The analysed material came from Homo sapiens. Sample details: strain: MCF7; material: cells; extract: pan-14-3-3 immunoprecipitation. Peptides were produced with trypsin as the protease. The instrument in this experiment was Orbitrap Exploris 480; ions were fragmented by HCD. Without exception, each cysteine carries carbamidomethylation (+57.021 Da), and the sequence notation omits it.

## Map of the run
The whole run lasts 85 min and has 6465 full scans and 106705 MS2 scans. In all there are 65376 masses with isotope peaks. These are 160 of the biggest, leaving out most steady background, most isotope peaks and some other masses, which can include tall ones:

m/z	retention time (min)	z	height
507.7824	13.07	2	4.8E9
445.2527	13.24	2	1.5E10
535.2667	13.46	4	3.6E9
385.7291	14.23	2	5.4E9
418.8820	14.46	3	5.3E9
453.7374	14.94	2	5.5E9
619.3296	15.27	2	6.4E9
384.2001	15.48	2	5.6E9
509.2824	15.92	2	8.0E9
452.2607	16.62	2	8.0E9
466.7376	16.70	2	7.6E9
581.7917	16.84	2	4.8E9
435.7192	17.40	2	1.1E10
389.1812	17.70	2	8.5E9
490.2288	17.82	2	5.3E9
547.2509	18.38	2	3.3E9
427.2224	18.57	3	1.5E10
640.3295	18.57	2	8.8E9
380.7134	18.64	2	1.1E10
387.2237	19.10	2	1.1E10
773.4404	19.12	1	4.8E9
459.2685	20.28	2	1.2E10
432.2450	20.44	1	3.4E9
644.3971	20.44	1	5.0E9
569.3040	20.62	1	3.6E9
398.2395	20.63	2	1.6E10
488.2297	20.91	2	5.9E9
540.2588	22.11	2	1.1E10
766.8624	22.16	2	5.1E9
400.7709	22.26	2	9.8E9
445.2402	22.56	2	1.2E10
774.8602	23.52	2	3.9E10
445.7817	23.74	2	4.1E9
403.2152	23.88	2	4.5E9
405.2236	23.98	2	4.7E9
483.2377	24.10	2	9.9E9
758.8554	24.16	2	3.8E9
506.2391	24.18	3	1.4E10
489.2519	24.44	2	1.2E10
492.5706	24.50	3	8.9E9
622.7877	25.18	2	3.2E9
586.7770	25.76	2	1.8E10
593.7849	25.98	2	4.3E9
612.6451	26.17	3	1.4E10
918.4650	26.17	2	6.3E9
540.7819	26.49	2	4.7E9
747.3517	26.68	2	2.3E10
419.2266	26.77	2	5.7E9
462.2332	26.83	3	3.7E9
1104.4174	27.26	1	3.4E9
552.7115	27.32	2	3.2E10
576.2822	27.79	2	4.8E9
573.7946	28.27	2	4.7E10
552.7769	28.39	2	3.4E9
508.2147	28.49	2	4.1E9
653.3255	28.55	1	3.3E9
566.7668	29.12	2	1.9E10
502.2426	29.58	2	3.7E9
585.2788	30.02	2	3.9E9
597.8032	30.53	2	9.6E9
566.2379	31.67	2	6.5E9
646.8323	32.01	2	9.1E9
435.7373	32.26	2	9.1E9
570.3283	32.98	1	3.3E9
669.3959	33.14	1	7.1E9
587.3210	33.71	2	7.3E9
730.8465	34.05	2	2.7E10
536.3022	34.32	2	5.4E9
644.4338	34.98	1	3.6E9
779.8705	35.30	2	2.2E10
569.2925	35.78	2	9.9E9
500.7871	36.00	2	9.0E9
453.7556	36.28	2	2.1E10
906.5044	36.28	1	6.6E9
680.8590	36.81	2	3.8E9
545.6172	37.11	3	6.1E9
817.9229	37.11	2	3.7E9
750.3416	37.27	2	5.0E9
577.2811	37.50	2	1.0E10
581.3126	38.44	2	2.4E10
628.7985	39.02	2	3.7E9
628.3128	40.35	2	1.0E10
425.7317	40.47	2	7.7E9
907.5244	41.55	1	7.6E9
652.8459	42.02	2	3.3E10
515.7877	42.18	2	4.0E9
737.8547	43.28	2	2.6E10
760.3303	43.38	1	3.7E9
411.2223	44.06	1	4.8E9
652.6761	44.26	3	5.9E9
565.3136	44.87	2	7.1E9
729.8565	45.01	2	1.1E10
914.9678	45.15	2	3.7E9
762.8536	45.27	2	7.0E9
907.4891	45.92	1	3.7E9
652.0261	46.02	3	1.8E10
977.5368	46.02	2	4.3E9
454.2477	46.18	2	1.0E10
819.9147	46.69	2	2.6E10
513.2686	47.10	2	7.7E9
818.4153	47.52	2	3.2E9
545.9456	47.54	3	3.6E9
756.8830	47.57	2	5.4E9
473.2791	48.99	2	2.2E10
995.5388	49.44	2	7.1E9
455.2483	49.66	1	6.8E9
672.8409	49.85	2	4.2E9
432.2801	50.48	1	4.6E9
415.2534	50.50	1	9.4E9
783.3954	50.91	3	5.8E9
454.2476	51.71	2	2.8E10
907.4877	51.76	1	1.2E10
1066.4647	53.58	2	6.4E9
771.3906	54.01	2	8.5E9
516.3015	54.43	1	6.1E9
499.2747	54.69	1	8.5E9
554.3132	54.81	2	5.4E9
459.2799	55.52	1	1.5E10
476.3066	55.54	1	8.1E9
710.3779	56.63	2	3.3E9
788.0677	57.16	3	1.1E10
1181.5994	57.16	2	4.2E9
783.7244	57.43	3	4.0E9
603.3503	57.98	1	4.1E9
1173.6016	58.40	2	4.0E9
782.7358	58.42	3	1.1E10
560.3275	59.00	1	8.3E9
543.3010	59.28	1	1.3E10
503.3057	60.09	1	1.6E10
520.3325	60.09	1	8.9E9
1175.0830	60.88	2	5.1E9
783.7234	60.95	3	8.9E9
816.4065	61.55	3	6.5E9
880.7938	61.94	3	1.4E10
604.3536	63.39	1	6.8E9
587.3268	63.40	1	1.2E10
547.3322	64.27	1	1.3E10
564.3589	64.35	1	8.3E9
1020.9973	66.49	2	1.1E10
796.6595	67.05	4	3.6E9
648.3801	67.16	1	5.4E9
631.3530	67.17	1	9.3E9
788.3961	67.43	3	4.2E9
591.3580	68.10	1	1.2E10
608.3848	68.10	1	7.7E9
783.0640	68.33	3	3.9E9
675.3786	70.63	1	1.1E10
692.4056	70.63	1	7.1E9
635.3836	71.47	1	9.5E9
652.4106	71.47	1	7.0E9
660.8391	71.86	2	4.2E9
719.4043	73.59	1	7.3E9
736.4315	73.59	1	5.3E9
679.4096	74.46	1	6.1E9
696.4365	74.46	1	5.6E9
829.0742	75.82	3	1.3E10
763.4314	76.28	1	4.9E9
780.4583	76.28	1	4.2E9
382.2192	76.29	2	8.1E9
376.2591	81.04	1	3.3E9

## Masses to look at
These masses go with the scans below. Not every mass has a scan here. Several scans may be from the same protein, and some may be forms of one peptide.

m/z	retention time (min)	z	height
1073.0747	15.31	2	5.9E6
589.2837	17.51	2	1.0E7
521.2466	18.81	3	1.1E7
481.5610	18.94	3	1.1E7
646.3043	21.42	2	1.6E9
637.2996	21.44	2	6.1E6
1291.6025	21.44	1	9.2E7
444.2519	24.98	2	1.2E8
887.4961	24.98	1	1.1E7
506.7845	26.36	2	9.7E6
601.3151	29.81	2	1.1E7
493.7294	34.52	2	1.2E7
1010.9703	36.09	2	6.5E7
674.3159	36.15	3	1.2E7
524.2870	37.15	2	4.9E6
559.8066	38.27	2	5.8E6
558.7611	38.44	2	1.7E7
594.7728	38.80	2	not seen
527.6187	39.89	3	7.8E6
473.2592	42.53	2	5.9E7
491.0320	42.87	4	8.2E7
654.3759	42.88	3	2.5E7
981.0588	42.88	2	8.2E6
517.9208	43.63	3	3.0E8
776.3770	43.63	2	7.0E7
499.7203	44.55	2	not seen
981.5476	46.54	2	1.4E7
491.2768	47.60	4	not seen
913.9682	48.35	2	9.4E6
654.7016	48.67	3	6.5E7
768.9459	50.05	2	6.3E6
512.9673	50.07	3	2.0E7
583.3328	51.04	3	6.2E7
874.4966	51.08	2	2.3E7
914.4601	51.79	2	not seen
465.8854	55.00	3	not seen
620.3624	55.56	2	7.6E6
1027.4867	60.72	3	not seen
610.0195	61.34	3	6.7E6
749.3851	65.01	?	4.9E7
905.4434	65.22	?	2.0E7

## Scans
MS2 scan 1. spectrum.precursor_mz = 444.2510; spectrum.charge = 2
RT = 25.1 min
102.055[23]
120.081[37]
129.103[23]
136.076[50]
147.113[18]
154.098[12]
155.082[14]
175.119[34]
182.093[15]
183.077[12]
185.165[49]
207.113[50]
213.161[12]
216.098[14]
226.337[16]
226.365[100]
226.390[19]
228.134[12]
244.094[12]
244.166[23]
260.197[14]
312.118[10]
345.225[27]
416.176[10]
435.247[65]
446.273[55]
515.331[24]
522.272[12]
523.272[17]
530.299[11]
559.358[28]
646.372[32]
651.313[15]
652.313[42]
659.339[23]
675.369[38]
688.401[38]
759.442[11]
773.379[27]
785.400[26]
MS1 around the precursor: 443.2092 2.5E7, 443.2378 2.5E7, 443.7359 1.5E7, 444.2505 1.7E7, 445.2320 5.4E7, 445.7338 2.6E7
First choice: QAELTGLR
Match confidence: 99%
Source protein: Serine/threonine-protein phosphatase PGAM5, mitochondrial (PGAM5, Q96HS1)
Identified fragments: y1 175.119, y3 345.225, y4 446.273, y5 559.358, y6 688.401, y7 759.442, b2-H2O 182.093, b2-NH3 183.077, b3-NH3 312.118, p-H2O++ 435.247, imm E 102.055

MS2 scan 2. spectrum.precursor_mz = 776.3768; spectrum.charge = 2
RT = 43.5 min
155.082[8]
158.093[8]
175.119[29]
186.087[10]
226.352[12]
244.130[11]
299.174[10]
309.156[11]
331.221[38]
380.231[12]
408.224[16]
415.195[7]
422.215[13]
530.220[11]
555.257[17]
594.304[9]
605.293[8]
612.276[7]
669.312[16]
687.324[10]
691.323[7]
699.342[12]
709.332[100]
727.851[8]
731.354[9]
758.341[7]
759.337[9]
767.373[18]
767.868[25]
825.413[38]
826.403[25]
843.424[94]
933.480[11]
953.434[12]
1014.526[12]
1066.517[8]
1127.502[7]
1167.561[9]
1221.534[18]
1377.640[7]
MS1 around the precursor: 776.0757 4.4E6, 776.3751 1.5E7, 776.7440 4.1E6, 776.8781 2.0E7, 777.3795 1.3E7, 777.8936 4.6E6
First choice: PGPGVWDPNWDRR
Match confidence: 99%
Source protein: Serine/threonine-protein phosphatase PGAM5, mitochondrial (PGAM5, Q96HS1)
Identified fragments: y1 175.119, y2 331.221, y6 843.424, y6++ 422.215, y11++ 699.342, y12++ 727.851, b2 155.082, b4 309.156, b5 408.224, b6 594.304, b7 709.332, b11 1221.534, b12 1377.640, y1-NH3 158.093, y6-H2O 825.413, y6-NH3 826.403, y8-NH3 1127.502, b7-H2O 691.323, a5 380.231, p-H2O++ 767.373, p-NH3++ 767.868, int. PGVWD 555.257, int. PNWDR 669.312

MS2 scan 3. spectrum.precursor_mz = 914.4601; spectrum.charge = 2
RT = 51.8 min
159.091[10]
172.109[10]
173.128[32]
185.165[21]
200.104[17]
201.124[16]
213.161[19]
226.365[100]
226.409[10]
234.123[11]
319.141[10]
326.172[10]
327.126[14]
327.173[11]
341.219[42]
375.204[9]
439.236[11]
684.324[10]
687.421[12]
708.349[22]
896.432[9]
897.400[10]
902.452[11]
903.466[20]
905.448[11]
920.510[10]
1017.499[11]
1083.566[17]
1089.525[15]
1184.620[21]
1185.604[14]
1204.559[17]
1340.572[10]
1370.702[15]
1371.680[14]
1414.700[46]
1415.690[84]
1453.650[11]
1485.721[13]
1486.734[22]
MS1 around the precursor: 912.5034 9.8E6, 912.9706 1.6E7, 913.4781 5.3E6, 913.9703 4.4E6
First choice: unidentified

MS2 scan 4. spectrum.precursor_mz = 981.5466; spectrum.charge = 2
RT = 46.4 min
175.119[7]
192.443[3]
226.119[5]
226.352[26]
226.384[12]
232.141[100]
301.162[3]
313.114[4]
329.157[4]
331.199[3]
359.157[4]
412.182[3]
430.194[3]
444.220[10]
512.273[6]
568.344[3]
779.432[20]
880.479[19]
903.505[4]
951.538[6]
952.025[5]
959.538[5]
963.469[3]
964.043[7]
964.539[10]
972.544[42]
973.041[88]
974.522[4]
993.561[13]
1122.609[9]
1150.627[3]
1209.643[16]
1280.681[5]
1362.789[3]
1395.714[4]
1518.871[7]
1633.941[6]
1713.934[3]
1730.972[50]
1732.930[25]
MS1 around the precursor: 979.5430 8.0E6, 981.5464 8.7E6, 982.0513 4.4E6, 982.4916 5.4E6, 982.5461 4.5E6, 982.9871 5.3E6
First choice: LSLNNGSITHLVIRPN(deam)GR
Match confidence: 70%
Source protein: Serine/threonine-protein phosphatase PGAM5, mitochondrial (PGAM5, Q96HS1), if the peptide is right
Identified fragments: y1 175.119, y2 232.141, y4 444.220, b11 1150.627, b13 1362.789, b14 1518.871, b16 1730.972, y3-H2O 329.157, b16-NH3 1713.934, p-H2O++ 972.544, p-NH3++ 973.041

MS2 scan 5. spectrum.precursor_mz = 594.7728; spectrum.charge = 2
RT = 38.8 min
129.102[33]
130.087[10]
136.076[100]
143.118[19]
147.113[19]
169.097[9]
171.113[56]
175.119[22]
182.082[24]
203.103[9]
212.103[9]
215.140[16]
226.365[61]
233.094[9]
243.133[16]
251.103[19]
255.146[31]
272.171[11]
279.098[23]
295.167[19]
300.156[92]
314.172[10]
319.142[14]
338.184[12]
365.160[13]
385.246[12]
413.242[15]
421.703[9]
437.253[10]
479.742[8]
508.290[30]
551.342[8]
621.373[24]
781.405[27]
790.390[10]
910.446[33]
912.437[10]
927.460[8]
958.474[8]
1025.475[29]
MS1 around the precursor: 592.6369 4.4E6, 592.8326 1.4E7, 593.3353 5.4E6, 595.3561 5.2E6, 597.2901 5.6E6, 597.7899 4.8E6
First choice: YDECLAVYR
Match confidence: 99%
Source protein: Signal recognition particle subunit SRP72 (SRP72, O76094)
Identified fragments: y1 175.119, y2 338.184, y3 437.253, y4 508.290, y5 621.373, y6 781.405, y7 910.446, y8 1025.475, b2 279.098, a2 251.103, imm Y 136.076

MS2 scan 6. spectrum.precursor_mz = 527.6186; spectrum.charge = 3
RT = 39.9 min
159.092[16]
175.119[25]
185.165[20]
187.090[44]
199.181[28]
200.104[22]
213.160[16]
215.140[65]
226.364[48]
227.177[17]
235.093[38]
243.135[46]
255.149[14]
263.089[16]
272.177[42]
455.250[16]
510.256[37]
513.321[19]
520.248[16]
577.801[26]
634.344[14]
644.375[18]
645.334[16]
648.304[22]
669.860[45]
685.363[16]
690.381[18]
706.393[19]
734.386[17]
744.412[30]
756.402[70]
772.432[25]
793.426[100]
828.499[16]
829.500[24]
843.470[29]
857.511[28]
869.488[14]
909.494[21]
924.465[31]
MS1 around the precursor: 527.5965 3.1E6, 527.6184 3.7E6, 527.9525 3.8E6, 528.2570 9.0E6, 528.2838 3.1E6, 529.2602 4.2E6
First choice: LEALSSAHQLDQLR
Match confidence: 99%
Source protein: Neuron navigator 2 (NAV2, Q8IVL1)
Identified fragments: y1 175.119, y5 644.375, y6 772.432, y7 909.494, y7++ 455.250, y10++ 577.801, y11++ 634.344, y12++ 669.860, y13++ 734.386, b2 243.135, a2 215.140

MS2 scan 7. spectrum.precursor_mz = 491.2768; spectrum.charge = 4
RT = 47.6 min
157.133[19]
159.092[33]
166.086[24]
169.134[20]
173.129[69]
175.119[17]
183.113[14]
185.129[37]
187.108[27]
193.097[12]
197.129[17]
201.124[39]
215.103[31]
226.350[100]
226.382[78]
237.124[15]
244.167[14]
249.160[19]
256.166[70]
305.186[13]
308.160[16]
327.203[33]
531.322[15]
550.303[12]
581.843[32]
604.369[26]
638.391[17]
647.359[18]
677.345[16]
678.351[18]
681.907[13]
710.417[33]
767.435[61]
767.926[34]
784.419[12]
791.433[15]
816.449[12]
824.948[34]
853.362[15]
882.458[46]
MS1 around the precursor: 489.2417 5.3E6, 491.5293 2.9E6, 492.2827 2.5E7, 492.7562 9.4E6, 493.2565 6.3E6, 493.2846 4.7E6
First choice: LSLNN(deam)GSITHLVIRPNGR
Match confidence: 70%
Not ruled out: LSLN(deam)NGSITHLVIRPNGR (confidence 25%)
Source protein: Serine/threonine-protein phosphatase PGAM5, mitochondrial (PGAM5, Q96HS1)
Identified fragments (first sequence): y1 175.119, y9++ 531.322, y10++ 581.843, y11++ 638.391, y12++ 681.907, y13++ 710.417, y14++ 767.926, y15++ 824.948, y15+++ 550.303, b2 201.124, y15-NH3++ 816.449, b2-H2O 183.113, a2 173.129

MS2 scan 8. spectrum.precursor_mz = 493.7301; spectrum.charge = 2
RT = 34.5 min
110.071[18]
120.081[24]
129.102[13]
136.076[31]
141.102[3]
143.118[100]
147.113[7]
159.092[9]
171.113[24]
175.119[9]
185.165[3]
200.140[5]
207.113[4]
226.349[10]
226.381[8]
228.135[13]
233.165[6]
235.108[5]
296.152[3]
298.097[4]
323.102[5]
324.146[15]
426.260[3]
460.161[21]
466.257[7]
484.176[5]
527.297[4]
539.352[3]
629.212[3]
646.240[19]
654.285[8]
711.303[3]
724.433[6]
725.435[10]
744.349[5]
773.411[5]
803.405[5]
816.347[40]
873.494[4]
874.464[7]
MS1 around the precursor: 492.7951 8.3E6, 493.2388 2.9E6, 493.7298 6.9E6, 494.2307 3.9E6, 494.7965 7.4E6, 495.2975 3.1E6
First choice: AVGIWHCGS
Match confidence: 99%
Source protein: Large ribosomal subunit protein eL43 (RPL37A, P61513)
Identified fragments: y3 323.102, y4 460.161, y5 646.240, y7 816.347, b2 171.113, b3 228.135, b5 527.297, a2 143.118, a3 200.140, int. WH-CO 296.152, int. HC 298.097, int. WH 324.146, int. WHC 484.176, imm H 110.071, imm W 159.092

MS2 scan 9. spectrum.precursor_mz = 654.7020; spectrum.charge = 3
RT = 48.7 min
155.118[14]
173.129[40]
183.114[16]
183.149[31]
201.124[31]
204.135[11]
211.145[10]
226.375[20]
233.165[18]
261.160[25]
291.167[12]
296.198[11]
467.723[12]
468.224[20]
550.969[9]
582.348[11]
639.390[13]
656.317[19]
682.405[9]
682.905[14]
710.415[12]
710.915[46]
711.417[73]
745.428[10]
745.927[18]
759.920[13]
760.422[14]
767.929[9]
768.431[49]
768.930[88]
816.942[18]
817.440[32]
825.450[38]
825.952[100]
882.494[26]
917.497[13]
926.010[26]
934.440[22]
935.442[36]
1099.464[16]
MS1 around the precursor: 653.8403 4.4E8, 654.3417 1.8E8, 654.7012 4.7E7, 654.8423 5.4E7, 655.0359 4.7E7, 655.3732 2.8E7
First choice: LSLNNGSITHLVIRPN(deam)GR
Match confidence: 25%
Not ruled out: LSLNN(deam)GSITHLVIRPNGR (confidence 10%)
Source protein: Serine/threonine-protein phosphatase PGAM5, mitochondrial (PGAM5, Q96HS1), if the peptide is right
Identified fragments (first sequence): y12++ 682.405, y13++ 710.915, y14++ 767.929, b2 201.124, b2-H2O 183.114, b3-H2O 296.198, a2 173.129, y12++ 13C 682.905, y13++ 13C 711.417

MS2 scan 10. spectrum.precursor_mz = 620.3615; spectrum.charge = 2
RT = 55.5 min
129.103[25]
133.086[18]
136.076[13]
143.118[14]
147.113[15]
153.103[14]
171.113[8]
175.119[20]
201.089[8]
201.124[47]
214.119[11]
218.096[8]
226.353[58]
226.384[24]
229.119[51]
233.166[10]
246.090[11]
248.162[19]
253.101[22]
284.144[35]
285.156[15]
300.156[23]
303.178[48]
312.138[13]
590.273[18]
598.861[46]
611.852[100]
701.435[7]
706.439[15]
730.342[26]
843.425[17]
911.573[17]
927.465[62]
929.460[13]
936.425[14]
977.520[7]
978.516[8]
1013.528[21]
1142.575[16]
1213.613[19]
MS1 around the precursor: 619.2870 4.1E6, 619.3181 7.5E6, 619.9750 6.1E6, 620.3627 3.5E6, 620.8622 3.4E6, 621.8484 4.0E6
First choice: (carb)-REPLSLINVR
Match confidence: 30%
Source protein: Serine/threonine-protein phosphatase PGAM5, mitochondrial (PGAM5, Q96HS1), if the peptide is right
Identified fragments: y1 175.119, y6 701.435, y8 911.573, p-NH3++ 611.852

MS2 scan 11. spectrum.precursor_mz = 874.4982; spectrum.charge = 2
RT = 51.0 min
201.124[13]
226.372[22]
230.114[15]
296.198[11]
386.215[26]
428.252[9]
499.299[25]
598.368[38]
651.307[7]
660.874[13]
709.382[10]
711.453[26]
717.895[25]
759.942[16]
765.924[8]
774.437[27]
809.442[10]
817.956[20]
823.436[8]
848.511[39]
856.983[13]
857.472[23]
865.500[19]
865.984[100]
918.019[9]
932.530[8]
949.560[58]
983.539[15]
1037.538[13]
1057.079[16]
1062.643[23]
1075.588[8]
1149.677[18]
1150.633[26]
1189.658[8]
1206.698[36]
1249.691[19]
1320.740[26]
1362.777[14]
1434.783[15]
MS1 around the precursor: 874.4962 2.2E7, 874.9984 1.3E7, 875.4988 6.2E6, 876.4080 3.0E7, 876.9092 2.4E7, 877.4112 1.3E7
First choice: LSLNNGSITHLVIRPN
Match confidence: 99%
Source protein: Serine/threonine-protein phosphatase PGAM5, mitochondrial (PGAM5, Q96HS1)
Identified fragments: y2 230.114, y3 386.215, y4 499.299, y5 598.368, y6 711.453, y7 848.511, y8 949.560, y9 1062.643, y10 1149.677, y11 1206.698, y12 1320.740, y12++ 660.874, y13 1434.783, y13++ 717.895, y14++ 774.437, y15++ 817.956, b2 201.124, b4 428.252, b10 1037.538, b11 1150.633, b12 1249.691, b13 1362.777, b14++ 759.942, y8-NH3 932.530, y13-NH3++ 709.382, y14-NH3++ 765.924, y15-NH3++ 809.442, b3-H2O 296.198, p-NH3++ 865.984

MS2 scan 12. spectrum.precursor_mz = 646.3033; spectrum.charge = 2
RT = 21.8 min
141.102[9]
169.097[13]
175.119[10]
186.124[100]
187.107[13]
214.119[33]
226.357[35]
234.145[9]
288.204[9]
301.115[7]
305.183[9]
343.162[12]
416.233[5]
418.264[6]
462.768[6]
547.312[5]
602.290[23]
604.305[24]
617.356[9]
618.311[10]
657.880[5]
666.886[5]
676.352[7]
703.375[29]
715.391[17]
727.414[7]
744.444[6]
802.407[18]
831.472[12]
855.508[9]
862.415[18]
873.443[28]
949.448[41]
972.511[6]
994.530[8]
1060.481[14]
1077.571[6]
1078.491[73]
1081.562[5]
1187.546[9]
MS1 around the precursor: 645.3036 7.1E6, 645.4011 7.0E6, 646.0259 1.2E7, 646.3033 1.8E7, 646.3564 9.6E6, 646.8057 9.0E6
First choice: NVESGEEELASK
Match confidence: 99%
Source protein: Serine/threonine-protein phosphatase PGAM5, mitochondrial (PGAM5, Q96HS1)
Identified fragments: y2 234.145, y3 305.183, y4 418.264, y5 547.312, y6 676.352, y8 862.415, y9 949.448, y10 1078.491, b2 214.119, b3 343.162, y10-H2O 1060.481, a2 186.124

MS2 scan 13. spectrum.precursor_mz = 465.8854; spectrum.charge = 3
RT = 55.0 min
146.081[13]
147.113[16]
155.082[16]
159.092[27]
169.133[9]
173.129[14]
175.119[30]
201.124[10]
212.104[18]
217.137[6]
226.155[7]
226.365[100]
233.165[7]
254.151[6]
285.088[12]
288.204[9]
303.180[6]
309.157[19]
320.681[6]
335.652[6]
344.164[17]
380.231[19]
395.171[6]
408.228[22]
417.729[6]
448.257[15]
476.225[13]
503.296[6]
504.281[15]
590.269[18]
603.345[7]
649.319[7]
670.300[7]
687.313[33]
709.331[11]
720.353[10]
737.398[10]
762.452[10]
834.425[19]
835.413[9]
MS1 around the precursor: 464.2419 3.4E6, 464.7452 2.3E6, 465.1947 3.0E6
Relative to scan 2, the neutral mass is about 156.10 Da lighter. The peaks in common include that scan's b2, b4, b5, b7 and y1. Moved by the same mass, divided by the ion's charge: that scan's y6++ to 344.164 (y5++ here).
First choice: PGPGVWDPNWDR
Match confidence: 99%
Source protein: Serine/threonine-protein phosphatase PGAM5, mitochondrial (PGAM5, Q96HS1)
Identified fragments: y1 175.119, y3 476.225, y4 590.269, y5++ 344.164, b2 155.082, b4 309.157, b5 408.228, b7 709.331, y5-NH3 670.300, y5-NH3++ 335.652, a5 380.231, int. GPG 212.104, int. PGV 254.151, imm W 159.092

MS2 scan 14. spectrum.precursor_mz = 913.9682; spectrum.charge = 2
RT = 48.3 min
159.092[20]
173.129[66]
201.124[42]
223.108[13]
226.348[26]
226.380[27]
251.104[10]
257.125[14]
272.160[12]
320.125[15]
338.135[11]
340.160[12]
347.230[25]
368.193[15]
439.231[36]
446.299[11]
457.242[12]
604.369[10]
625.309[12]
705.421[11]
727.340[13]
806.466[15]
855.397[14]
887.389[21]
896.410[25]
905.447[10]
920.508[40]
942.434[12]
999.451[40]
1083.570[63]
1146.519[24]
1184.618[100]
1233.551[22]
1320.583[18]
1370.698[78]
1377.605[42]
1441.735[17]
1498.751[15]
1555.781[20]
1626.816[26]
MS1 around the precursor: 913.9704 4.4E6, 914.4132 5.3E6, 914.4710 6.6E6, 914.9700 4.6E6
First choice: TVAGGAWTYNTTSAVTVK
Match confidence: 99%
Source protein: Large ribosomal subunit protein eL43 (RPL37A, P61513)
Identified fragments: y3 347.230, y4 446.299, y6 604.369, y7 705.421, y8 806.466, y9 920.508, y10 1083.570, y11 1184.618, y12 1370.698, y13 1441.735, y14 1498.751, y15 1555.781, y16 1626.816, b2 201.124, b3 272.160, b6 457.242, b5-H2O 368.193, b6-H2O 439.231, b7-H2O 625.309, a2 173.129, int. AGGA 257.125, imm W 159.092

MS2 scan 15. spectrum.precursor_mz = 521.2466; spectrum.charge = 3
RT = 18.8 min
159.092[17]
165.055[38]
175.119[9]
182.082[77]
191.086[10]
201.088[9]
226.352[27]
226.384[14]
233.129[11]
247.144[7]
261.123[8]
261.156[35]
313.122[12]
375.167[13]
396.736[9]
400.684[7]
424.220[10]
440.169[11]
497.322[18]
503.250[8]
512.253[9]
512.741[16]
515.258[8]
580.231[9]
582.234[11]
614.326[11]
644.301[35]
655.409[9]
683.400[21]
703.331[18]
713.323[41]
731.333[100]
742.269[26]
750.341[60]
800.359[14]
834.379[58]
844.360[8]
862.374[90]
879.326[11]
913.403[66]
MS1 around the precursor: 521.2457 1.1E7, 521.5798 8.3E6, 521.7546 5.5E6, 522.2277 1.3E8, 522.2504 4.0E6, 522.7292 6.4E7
First choice: RAVGIWHCGSCMK
Match confidence: 90%
Source protein: Large ribosomal subunit protein eL43 (RPL37A, P61513)
Identified fragments: y5 582.234, y6 742.269, y7 879.326, y7++ 440.169, b5 497.322, b6 683.400, y2-NH3 261.123, a6 655.409, imm W 159.092

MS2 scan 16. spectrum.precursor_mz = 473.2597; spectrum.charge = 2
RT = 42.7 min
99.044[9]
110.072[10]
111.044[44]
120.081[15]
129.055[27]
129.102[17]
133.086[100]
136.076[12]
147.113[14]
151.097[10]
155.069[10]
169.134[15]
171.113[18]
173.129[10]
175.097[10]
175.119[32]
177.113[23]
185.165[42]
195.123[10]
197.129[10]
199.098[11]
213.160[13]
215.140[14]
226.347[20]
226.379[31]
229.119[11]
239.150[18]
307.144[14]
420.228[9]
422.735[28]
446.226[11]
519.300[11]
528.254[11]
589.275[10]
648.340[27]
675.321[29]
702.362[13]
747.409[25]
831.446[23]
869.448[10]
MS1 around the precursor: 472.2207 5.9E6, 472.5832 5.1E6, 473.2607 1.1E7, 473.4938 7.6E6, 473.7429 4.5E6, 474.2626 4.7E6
First choice: TPVEVLCK
Match confidence: 99%
Source protein: Casein kinase I isoform alpha (CSNK1A1, P48729) (or a close relative)
Identified fragments: y1 147.113, y2 307.144, y3 420.228, y4 519.300, y5 648.340, y6 747.409, y7++ 422.735, y1-H2O 129.102, a2 171.113

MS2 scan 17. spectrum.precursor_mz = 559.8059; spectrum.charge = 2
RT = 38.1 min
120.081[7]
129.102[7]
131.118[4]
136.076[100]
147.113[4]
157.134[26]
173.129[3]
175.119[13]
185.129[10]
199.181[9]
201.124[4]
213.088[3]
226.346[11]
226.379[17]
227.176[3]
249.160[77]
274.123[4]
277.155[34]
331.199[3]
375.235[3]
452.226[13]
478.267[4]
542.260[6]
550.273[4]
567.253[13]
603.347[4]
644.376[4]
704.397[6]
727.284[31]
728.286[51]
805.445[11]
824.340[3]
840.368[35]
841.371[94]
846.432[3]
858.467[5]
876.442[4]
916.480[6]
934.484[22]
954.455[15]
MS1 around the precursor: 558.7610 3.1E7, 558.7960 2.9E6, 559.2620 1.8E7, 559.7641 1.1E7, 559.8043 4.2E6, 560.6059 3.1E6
First choice: AIETTDIISR
Match confidence: 90%
Source protein: Serine/threonine-protein phosphatase PGAM5, mitochondrial (PGAM5, Q96HS1)
Identified fragments: y1 175.119, y3 375.235, y5 603.347, y6 704.397, y7 805.445, y8 934.484, b2 185.129, y8-H2O 916.480, a2 157.134

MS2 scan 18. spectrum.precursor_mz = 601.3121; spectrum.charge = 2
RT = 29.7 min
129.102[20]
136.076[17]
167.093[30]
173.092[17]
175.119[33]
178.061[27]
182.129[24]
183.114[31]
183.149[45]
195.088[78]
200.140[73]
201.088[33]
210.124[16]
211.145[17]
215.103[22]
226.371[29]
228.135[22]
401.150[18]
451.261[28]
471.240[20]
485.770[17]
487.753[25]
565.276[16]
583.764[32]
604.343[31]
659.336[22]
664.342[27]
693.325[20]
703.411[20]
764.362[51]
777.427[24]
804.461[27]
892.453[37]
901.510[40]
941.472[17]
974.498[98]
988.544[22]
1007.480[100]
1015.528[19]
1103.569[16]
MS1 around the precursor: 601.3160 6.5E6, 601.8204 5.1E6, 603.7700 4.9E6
First choice: QVPIATAENMK
Match confidence: 90%
Source protein: Neuron navigator 2 (NAV2, Q8IVL1)
Identified fragments: y6 693.325, y7 764.362, y9 974.498, y9++ 487.753, b2 228.135, y1-H2O 129.102, b2-H2O 210.124, a2 200.140
Probable second peptide in the scan: VDSPTVNTTLR, 2+, precursor 601.82. Ions: y1 175.119, b2 215.103, y5 604.343, y6 703.411, y7 804.461, y8 901.510, y9 988.544, y10 1103.569

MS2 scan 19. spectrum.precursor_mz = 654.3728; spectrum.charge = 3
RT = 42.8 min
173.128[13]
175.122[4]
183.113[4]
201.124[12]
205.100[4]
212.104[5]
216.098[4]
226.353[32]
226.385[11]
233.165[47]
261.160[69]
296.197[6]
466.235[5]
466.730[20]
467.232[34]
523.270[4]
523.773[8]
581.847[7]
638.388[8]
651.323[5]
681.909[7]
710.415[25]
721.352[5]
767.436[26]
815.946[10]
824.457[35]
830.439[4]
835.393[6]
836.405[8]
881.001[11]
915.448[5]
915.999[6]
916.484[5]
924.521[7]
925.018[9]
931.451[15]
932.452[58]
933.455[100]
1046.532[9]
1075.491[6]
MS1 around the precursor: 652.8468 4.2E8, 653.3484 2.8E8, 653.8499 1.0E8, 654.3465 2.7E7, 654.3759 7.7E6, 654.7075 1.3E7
Relative to scan 11, the neutral mass is about 213.11 Da heavier. Shared peaks include scan 11's b2. Shifted by that mass, divided by the ion's charge: that scan's y12++ to 767.436 (y14++ here), y13++ to 824.457 (y15++ here), y14++ to 881.001 (y16++ here), y15++ to 924.521 (y17++ here).
First choice: LSLNNGSITHLVIRPNGR
Match confidence: 99%
Source protein: Serine/threonine-protein phosphatase PGAM5, mitochondrial (PGAM5, Q96HS1)
Identified fragments: y1 175.122, y10++ 581.847, y11++ 638.388, y12++ 681.909, y13++ 710.415, y14++ 767.436, y15++ 824.457, y16++ 881.001, y17++ 924.521, b2 201.124, y15-NH3++ 815.946, y17-NH3++ 915.999, b2-H2O 183.113, b3-H2O 296.197, a2 173.128, y17++ 13C 925.018

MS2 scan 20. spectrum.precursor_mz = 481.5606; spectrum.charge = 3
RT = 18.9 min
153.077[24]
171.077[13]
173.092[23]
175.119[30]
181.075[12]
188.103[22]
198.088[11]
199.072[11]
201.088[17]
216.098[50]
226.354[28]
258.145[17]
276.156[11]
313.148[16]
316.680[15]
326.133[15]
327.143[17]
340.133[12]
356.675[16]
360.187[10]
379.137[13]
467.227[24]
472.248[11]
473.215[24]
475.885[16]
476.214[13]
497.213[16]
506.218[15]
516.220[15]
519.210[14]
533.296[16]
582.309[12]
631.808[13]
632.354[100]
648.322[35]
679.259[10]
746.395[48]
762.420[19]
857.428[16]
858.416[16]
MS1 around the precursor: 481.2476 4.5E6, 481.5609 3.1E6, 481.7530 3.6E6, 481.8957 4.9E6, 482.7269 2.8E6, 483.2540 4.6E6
First choice: (carb)-HSQYHVDGSLEK
Match confidence: 35%
Source protein: Serine/threonine-protein phosphatase PGAM5, mitochondrial (PGAM5, Q96HS1), if the peptide is right
Identified fragments: y2 276.156, y5 533.296, y6 648.322, y11++ 631.808, b1 181.075, y2-H2O 258.145, b3-NH3 379.137, b5-NH3 679.259, b5-NH3++ 340.133, b9-NH3++ 519.210, a1 153.077, p-NH3+++ 475.885, int. SQYH 516.220

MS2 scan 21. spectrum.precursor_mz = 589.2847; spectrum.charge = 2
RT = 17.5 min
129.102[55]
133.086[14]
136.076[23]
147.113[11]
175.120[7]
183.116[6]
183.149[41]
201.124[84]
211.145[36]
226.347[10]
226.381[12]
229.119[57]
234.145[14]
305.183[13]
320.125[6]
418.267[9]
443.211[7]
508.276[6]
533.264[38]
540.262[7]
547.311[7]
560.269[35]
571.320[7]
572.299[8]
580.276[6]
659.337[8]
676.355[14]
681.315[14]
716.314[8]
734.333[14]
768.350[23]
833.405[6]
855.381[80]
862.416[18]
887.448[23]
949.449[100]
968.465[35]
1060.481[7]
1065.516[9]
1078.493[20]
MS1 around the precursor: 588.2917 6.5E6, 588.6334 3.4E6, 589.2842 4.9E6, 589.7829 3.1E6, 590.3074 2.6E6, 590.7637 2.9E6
Compared with scan 12, the neutral mass is about 114.04 Da lighter. Recurring here: that scan's y2, y3, y4, y5, y6, y8, y9 and y10. Shifted by that mass: that scan's b3 to 229.119 (b2 here).
First choice: VESGEEELASK
Match confidence: 99%
Source protein: Serine/threonine-protein phosphatase PGAM5, mitochondrial (PGAM5, Q96HS1)
Identified fragments: y1 147.113, y2 234.145, y3 305.183, y4 418.267, y5 547.311, y6 676.355, y8 862.416, y9 949.449, y10 1078.493, b2 229.119, y1-H2O 129.102, y10-H2O 1060.481, b8-H2O 855.381, a2 201.124, p-H2O++ 580.276, int. EELA 443.211

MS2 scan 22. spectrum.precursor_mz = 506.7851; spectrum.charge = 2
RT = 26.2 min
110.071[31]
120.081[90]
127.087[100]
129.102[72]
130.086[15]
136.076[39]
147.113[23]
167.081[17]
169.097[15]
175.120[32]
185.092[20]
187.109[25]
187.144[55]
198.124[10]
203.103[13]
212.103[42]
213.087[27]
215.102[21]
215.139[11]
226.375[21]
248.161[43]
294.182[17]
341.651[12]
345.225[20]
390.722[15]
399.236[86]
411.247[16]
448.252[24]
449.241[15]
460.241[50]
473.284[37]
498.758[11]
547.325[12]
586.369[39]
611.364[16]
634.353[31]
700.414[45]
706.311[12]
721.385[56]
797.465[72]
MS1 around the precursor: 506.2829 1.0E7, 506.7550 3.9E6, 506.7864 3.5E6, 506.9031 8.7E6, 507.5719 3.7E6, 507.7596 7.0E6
First choice: none found

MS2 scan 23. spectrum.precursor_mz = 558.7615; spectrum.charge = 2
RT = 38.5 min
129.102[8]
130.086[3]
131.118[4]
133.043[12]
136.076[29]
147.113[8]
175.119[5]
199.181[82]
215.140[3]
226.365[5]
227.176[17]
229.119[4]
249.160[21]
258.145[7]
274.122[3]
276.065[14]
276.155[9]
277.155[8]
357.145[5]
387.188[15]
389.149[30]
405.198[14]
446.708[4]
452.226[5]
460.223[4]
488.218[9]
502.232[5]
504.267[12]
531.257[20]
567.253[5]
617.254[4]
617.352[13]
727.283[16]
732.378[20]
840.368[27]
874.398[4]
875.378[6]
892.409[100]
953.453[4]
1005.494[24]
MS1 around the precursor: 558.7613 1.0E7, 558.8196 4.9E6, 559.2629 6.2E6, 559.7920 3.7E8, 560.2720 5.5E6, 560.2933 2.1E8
First choice: YLLCDYNR
Match confidence: 99%
Source protein: F-actin-capping protein subunit beta (CAPZB, P47756)
Identified fragments: y1 175.119, y3 452.226, y4 567.253, y5 727.283, y6 840.368, y7 953.453, b2 277.155, a2 249.160, int. LCD 389.149, int. LLCD 502.232, imm C(cam) 133.043, imm Y 136.076

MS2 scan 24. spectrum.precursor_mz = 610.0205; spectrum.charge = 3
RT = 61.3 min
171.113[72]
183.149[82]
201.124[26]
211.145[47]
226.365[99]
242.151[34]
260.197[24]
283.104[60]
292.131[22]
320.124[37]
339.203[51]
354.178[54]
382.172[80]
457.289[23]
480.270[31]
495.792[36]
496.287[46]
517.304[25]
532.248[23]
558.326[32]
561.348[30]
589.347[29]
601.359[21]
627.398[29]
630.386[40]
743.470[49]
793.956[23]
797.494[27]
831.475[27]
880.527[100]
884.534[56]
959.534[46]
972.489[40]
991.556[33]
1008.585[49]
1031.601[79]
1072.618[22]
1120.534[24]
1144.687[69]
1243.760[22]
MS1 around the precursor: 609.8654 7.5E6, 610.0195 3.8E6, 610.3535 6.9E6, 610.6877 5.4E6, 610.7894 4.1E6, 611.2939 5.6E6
First choice: GLAGGSAAVLFSAVAVGKPR
Match confidence: 90%
Source protein: Serine/threonine-protein phosphatase PGAM5, mitochondrial (PGAM5, Q96HS1)
Identified fragments: y4 457.289, y6 627.398, y8 797.494, y9 884.534, y10 1031.601, y11 1144.687, y12 1243.760, y17++ 793.956, b2 171.113, b3 242.151

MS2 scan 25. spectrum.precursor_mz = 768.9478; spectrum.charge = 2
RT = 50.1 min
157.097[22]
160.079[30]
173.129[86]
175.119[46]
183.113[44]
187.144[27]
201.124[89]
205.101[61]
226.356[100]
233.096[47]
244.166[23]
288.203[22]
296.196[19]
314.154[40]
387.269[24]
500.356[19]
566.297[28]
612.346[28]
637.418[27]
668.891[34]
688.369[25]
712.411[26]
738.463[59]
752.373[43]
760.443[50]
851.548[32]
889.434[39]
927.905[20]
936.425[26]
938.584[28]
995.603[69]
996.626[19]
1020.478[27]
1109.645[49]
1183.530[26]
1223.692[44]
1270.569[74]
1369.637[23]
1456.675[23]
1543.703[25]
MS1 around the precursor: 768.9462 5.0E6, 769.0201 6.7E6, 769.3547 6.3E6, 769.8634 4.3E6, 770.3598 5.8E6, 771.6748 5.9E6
Relative to scan 11, the neutral mass is about 211.10 Da lighter. Recurring here: scan 11's b2. Moved by the same mass: scan 11's y3 to 175.119 (y1 here), y4 to 288.203 (y2 here), y5 to 387.269 (y3 here), y6 to 500.356 (y4 here), y7 to 637.418 (y5 here).
First choice: LSLNNGSITHLVIR
Match confidence: 99%
Source protein: Serine/threonine-protein phosphatase PGAM5, mitochondrial (PGAM5, Q96HS1)
Identified fragments: y1 175.119, y2 288.203, y3 387.269, y4 500.356, y5 637.418, y6 738.463, y7 851.548, y8 938.584, y9 995.603, y10 1109.645, y11 1223.692, y11++ 612.346, y12++ 668.891, y13++ 712.411, b2 201.124, b2-H2O 183.113, b3-H2O 296.196, a2 173.129, p-NH3++ 760.443

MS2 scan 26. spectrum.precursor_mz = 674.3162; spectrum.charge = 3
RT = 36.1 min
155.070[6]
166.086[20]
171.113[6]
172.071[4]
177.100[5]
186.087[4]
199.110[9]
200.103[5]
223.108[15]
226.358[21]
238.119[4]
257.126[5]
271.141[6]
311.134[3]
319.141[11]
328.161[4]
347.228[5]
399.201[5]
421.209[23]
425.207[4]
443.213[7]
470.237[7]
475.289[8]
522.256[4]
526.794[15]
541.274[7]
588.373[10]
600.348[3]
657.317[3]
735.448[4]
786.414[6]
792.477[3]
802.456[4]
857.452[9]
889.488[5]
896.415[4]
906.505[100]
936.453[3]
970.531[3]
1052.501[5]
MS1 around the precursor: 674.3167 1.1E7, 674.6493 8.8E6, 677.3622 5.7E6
First choice: AAQQAASSSGQGQQAQTPTGF
Match confidence: 90%
Source protein: a variant or close relative of Casein kinase I isoform alpha (CSNK1A1, P48729)
Identified fragments: y1 166.086, y2 223.108, y4 421.209, y5 522.256, b3 271.141, b4 399.201, b5 470.237, b6 541.274, int. AQQ 328.161

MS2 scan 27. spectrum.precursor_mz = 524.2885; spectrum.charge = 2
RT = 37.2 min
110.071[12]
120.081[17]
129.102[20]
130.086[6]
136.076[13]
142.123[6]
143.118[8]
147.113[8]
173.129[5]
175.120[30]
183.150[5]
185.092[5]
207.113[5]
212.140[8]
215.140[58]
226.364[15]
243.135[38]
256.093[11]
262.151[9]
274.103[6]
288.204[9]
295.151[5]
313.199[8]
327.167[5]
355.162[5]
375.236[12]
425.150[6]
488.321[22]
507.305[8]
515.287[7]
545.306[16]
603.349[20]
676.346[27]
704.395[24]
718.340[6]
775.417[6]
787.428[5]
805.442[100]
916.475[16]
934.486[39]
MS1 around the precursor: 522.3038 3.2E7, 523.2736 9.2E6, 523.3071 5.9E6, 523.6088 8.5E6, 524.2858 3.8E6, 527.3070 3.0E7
Against scan 17, this peptide measures about 71.03 Da lighter. The peaks in common include that scan's y1, y3, y5, y6, y7 and y8.
First choice: IETTDIISR
Match confidence: 99%
Source protein: Serine/threonine-protein phosphatase PGAM5, mitochondrial (PGAM5, Q96HS1)
Identified fragments: y1 175.120, y2 262.151, y3 375.236, y4 488.321, y5 603.349, y6 704.395, y7 805.442, y8 934.486, b2 243.135, y7-H2O 787.428, y8-H2O 916.475, a2 215.140, p-H2O++ 515.287

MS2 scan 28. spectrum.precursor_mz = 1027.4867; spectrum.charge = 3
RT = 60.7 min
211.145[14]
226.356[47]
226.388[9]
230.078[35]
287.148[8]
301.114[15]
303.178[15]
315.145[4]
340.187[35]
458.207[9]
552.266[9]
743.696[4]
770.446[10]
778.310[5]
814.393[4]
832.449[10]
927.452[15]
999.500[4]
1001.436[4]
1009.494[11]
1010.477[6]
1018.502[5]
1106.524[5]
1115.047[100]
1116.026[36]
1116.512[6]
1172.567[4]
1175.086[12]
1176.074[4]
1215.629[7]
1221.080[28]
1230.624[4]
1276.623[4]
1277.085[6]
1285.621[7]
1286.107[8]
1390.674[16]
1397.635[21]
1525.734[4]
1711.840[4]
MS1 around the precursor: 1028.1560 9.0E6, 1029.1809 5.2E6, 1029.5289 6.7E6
First choice: (carb)-EGAPIEPDPPVSHWKPEAVQYYEDGAR
Match confidence: 35%
Source protein: Serine/threonine-protein phosphatase PGAM5, mitochondrial (PGAM5, Q96HS1), if the peptide is right
Identified fragments: y3 303.178, y8 1001.436, y12 1397.635, y13 1525.734, y14 1711.840, y19++ 1115.047, y20++ 1172.567, y21++ 1221.080, y22++ 1285.621, y24++ 1390.674, y24+++ 927.452, b2 230.078, b3 301.114, y17-NH3++ 1009.494, y19-NH3++ 1106.524, y22-NH3++ 1277.085, int. PI 211.145, int. PIE 340.187, int. PIEPD 552.266

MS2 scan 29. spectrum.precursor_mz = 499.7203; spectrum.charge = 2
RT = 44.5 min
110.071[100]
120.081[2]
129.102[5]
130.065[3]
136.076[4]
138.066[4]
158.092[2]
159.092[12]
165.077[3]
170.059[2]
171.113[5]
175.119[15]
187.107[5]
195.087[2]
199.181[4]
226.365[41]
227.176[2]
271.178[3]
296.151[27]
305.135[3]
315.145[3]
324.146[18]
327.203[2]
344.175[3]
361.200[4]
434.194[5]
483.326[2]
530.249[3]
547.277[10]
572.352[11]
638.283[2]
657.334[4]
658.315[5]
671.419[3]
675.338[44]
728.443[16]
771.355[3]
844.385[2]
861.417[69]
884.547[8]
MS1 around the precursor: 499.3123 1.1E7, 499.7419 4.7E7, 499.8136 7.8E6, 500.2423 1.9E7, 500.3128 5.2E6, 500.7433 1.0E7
First choice: not identified

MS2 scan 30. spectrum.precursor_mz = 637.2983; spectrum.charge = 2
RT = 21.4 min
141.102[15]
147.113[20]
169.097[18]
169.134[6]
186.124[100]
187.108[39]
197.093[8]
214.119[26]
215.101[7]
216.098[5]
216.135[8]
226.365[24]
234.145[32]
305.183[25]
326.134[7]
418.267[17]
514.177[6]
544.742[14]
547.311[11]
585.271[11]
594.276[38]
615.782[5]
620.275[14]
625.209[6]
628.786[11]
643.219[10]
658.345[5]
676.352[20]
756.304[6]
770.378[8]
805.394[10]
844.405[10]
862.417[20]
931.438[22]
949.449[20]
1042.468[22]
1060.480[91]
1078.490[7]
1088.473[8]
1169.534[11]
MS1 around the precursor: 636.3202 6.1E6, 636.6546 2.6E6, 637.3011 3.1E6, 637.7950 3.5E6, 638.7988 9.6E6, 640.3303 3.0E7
Compared with scan 12, this peptide measures about 18.01 Da lighter. The peaks in common include that scan's b2, y2, y3, y4, y5, y6 and y8. Moved by the same mass: scan 12's y9 to 931.438, y10 to 1060.480.
First choice: NVES(-h2o)GEEELASK
Match confidence: 60%
Not ruled out: NVE(-h2o)SGEEELASK (confidence 30%)
Source protein: Serine/threonine-protein phosphatase PGAM5, mitochondrial (PGAM5, Q96HS1)
Identified fragments (first sequence): y1 147.113, y2 234.145, y3 305.183, y4 418.267, y5 547.311, y6 676.352, y7 805.394, y8 862.417, y9 931.438, y10 1060.480, b2 214.119, y2-H2O 216.135, y6-H2O 658.345, y8-H2O 844.405, y10-H2O 1042.468, b2-NH3 197.093, b3-NH3 326.134, a2 186.124, p-NH3++ 628.786

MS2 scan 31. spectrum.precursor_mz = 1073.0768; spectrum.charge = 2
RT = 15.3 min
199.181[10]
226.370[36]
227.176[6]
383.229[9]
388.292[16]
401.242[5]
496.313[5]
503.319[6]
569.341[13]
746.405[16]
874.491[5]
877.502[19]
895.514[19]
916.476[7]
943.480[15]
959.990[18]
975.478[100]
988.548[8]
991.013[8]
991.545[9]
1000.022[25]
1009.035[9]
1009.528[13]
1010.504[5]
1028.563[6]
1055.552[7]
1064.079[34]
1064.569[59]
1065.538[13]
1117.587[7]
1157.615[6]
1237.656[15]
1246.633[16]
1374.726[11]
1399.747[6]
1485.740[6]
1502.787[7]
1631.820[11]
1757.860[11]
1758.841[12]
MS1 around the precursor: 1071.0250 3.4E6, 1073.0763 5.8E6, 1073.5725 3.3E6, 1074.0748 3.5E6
First choice: IEN(deam)ALKTIESANQQTDKLK
Match confidence: 55%
Source protein: Signal recognition particle subunit SRP72 (SRP72, O76094), if the peptide is right
Identified fragments: y3 388.292, y4 503.319, y12 1374.726, b16 1757.860, b17++ 943.480, b18++ 1000.022, b18-H2O++ 991.013, p-H2O++ 1064.079, p-NH3++ 1064.569

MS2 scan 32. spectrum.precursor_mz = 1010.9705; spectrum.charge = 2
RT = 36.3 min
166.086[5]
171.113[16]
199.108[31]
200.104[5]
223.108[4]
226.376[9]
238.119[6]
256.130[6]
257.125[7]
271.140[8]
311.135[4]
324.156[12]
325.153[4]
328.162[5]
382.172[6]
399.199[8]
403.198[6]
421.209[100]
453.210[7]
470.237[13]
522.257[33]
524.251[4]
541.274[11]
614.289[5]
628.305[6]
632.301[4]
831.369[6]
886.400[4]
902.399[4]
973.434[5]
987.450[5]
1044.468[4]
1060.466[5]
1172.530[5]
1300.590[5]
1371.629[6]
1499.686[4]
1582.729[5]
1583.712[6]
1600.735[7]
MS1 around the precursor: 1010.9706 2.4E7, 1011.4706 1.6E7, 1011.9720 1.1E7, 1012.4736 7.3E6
Same neutral mass as scan 26, at another charge and at about the same time. Shared peaks include that scan's b3, b4, b5, b6, y1, y2, y4 and y5.
First choice: AAQQAASSSGQGQQAQTPTGF
Match confidence: 99%
Source protein: a variant or close relative of Casein kinase I isoform alpha (CSNK1A1, P48729)
Identified fragments: y1 166.086, y2 223.108, y3 324.156, y4 421.209, y5 522.257, b3 271.140, b4 399.199, b5 470.237, b6 541.274, b7 628.305, b11 987.450, b12 1044.468, b13 1172.530, b14 1300.590, b15 1371.629, b16 1499.686, b17 1600.735, y4-H2O 403.198, y6-H2O 632.301, b4-NH3 382.172, b5-NH3 453.210, b6-NH3 524.251, b17-H2O 1582.729, b17-NH3 1583.712, int. TP-CO 171.113, int. TP 199.108, int. AQ 200.104, int. PTG-H2O 238.119, int. PTG 256.130, int. QQ 257.125, int. AQQ 328.162

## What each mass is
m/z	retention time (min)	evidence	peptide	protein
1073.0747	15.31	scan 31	IEN(deam)ALKTIESANQQTDKLK (uncertain)	SRP72, if the peptide is right
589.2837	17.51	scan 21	VESGEEELASK	PGAM5
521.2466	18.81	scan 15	RAVGIWHCGSCMK	RPL37A
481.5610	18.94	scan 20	(carb)-HSQYHVDGSLEK (only a guess)	PGAM5, if the peptide is right
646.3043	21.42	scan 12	NVESGEEELASK	PGAM5
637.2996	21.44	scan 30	NVES(-h2o)GEEELASK (site uncertain)	PGAM5
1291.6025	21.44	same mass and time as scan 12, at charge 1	NVESGEEELASK	PGAM5
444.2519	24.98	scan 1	QAELTGLR	PGAM5
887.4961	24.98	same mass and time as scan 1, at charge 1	QAELTGLR	PGAM5
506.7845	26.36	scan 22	not assigned	-
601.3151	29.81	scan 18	QVPIATAENMK	NAV2
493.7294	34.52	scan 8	AVGIWHCGS	RPL37A
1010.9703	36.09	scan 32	AAQQAASSSGQGQQAQTPTGF	a variant or close relative of CSNK1A1
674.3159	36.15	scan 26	AAQQAASSSGQGQQAQTPTGF	a variant or close relative of CSNK1A1
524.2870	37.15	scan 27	IETTDIISR	PGAM5
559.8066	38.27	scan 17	AIETTDIISR	PGAM5
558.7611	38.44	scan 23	YLLCDYNR	CAPZB
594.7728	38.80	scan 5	YDECLAVYR	SRP72
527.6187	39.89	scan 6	LEALSSAHQLDQLR	NAV2
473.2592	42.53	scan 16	TPVEVLCK	CSNK1A1 (or a close relative)
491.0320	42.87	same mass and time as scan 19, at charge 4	LSLNNGSITHLVIRPNGR	PGAM5
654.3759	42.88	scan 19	LSLNNGSITHLVIRPNGR	PGAM5
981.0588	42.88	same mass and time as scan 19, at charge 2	LSLNNGSITHLVIRPNGR	PGAM5
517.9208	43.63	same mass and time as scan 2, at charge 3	PGPGVWDPNWDRR	PGAM5
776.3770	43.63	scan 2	PGPGVWDPNWDRR	PGAM5
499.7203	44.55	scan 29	not assigned	-
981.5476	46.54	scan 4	LSLNNGSITHLVIRPN(deam)GR (uncertain)	PGAM5, if the peptide is right
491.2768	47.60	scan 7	LSLNN(deam)GSITHLVIRPNGR (site uncertain)	PGAM5
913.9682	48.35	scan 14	TVAGGAWTYNTTSAVTVK	RPL37A
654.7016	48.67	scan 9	LSLNNGSITHLVIRPN(deam)GR (only a guess)	PGAM5, if the peptide is right
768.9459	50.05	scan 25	LSLNNGSITHLVIR	PGAM5
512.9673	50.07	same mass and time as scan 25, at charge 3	LSLNNGSITHLVIR	PGAM5
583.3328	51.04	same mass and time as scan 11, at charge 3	LSLNNGSITHLVIRPN	PGAM5
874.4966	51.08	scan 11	LSLNNGSITHLVIRPN	PGAM5
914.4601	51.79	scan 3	not assigned	-
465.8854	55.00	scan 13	PGPGVWDPNWDR	PGAM5
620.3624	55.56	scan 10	(carb)-REPLSLINVR (only a guess)	PGAM5, if the peptide is right
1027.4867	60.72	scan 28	(carb)-EGAPIEPDPPVSHWKPEAVQYYEDGAR (only a guess)	PGAM5, if the peptide is right
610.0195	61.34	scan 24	GLAGGSAAVLFSAVAVGKPR	PGAM5
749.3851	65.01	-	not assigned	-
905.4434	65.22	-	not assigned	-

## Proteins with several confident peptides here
- Scans 1, 2, 7, 11, 12, 13, 17, 19, 21, 24, 25, 27 and 30: 11 peptides of Serine/threonine-protein phosphatase PGAM5, mitochondrial (PGAM5, Q96HS1). These scans cover residues 13-32, 53-65, 77-88, 127-134, 153-162 and 252-269 of its 289 residues. Scans 4, 9, 10, 20 and 28 may belong here too.
- Scans 6 and 18: 2 peptides of Neuron navigator 2 (NAV2, Q8IVL1). These scans cover residues 1333-1343 and 1923-1936 of its 2488 residues.
- Scans 8, 14 and 15: 3 peptides of Large ribosomal subunit protein eL43 (RPL37A, P61513). These scans cover residues 50-80 of its 92 residues.
- Scans 16, 26 and 32: 2 peptides of Casein kinase I isoform alpha (CSNK1A1, P48729) or of its close relatives.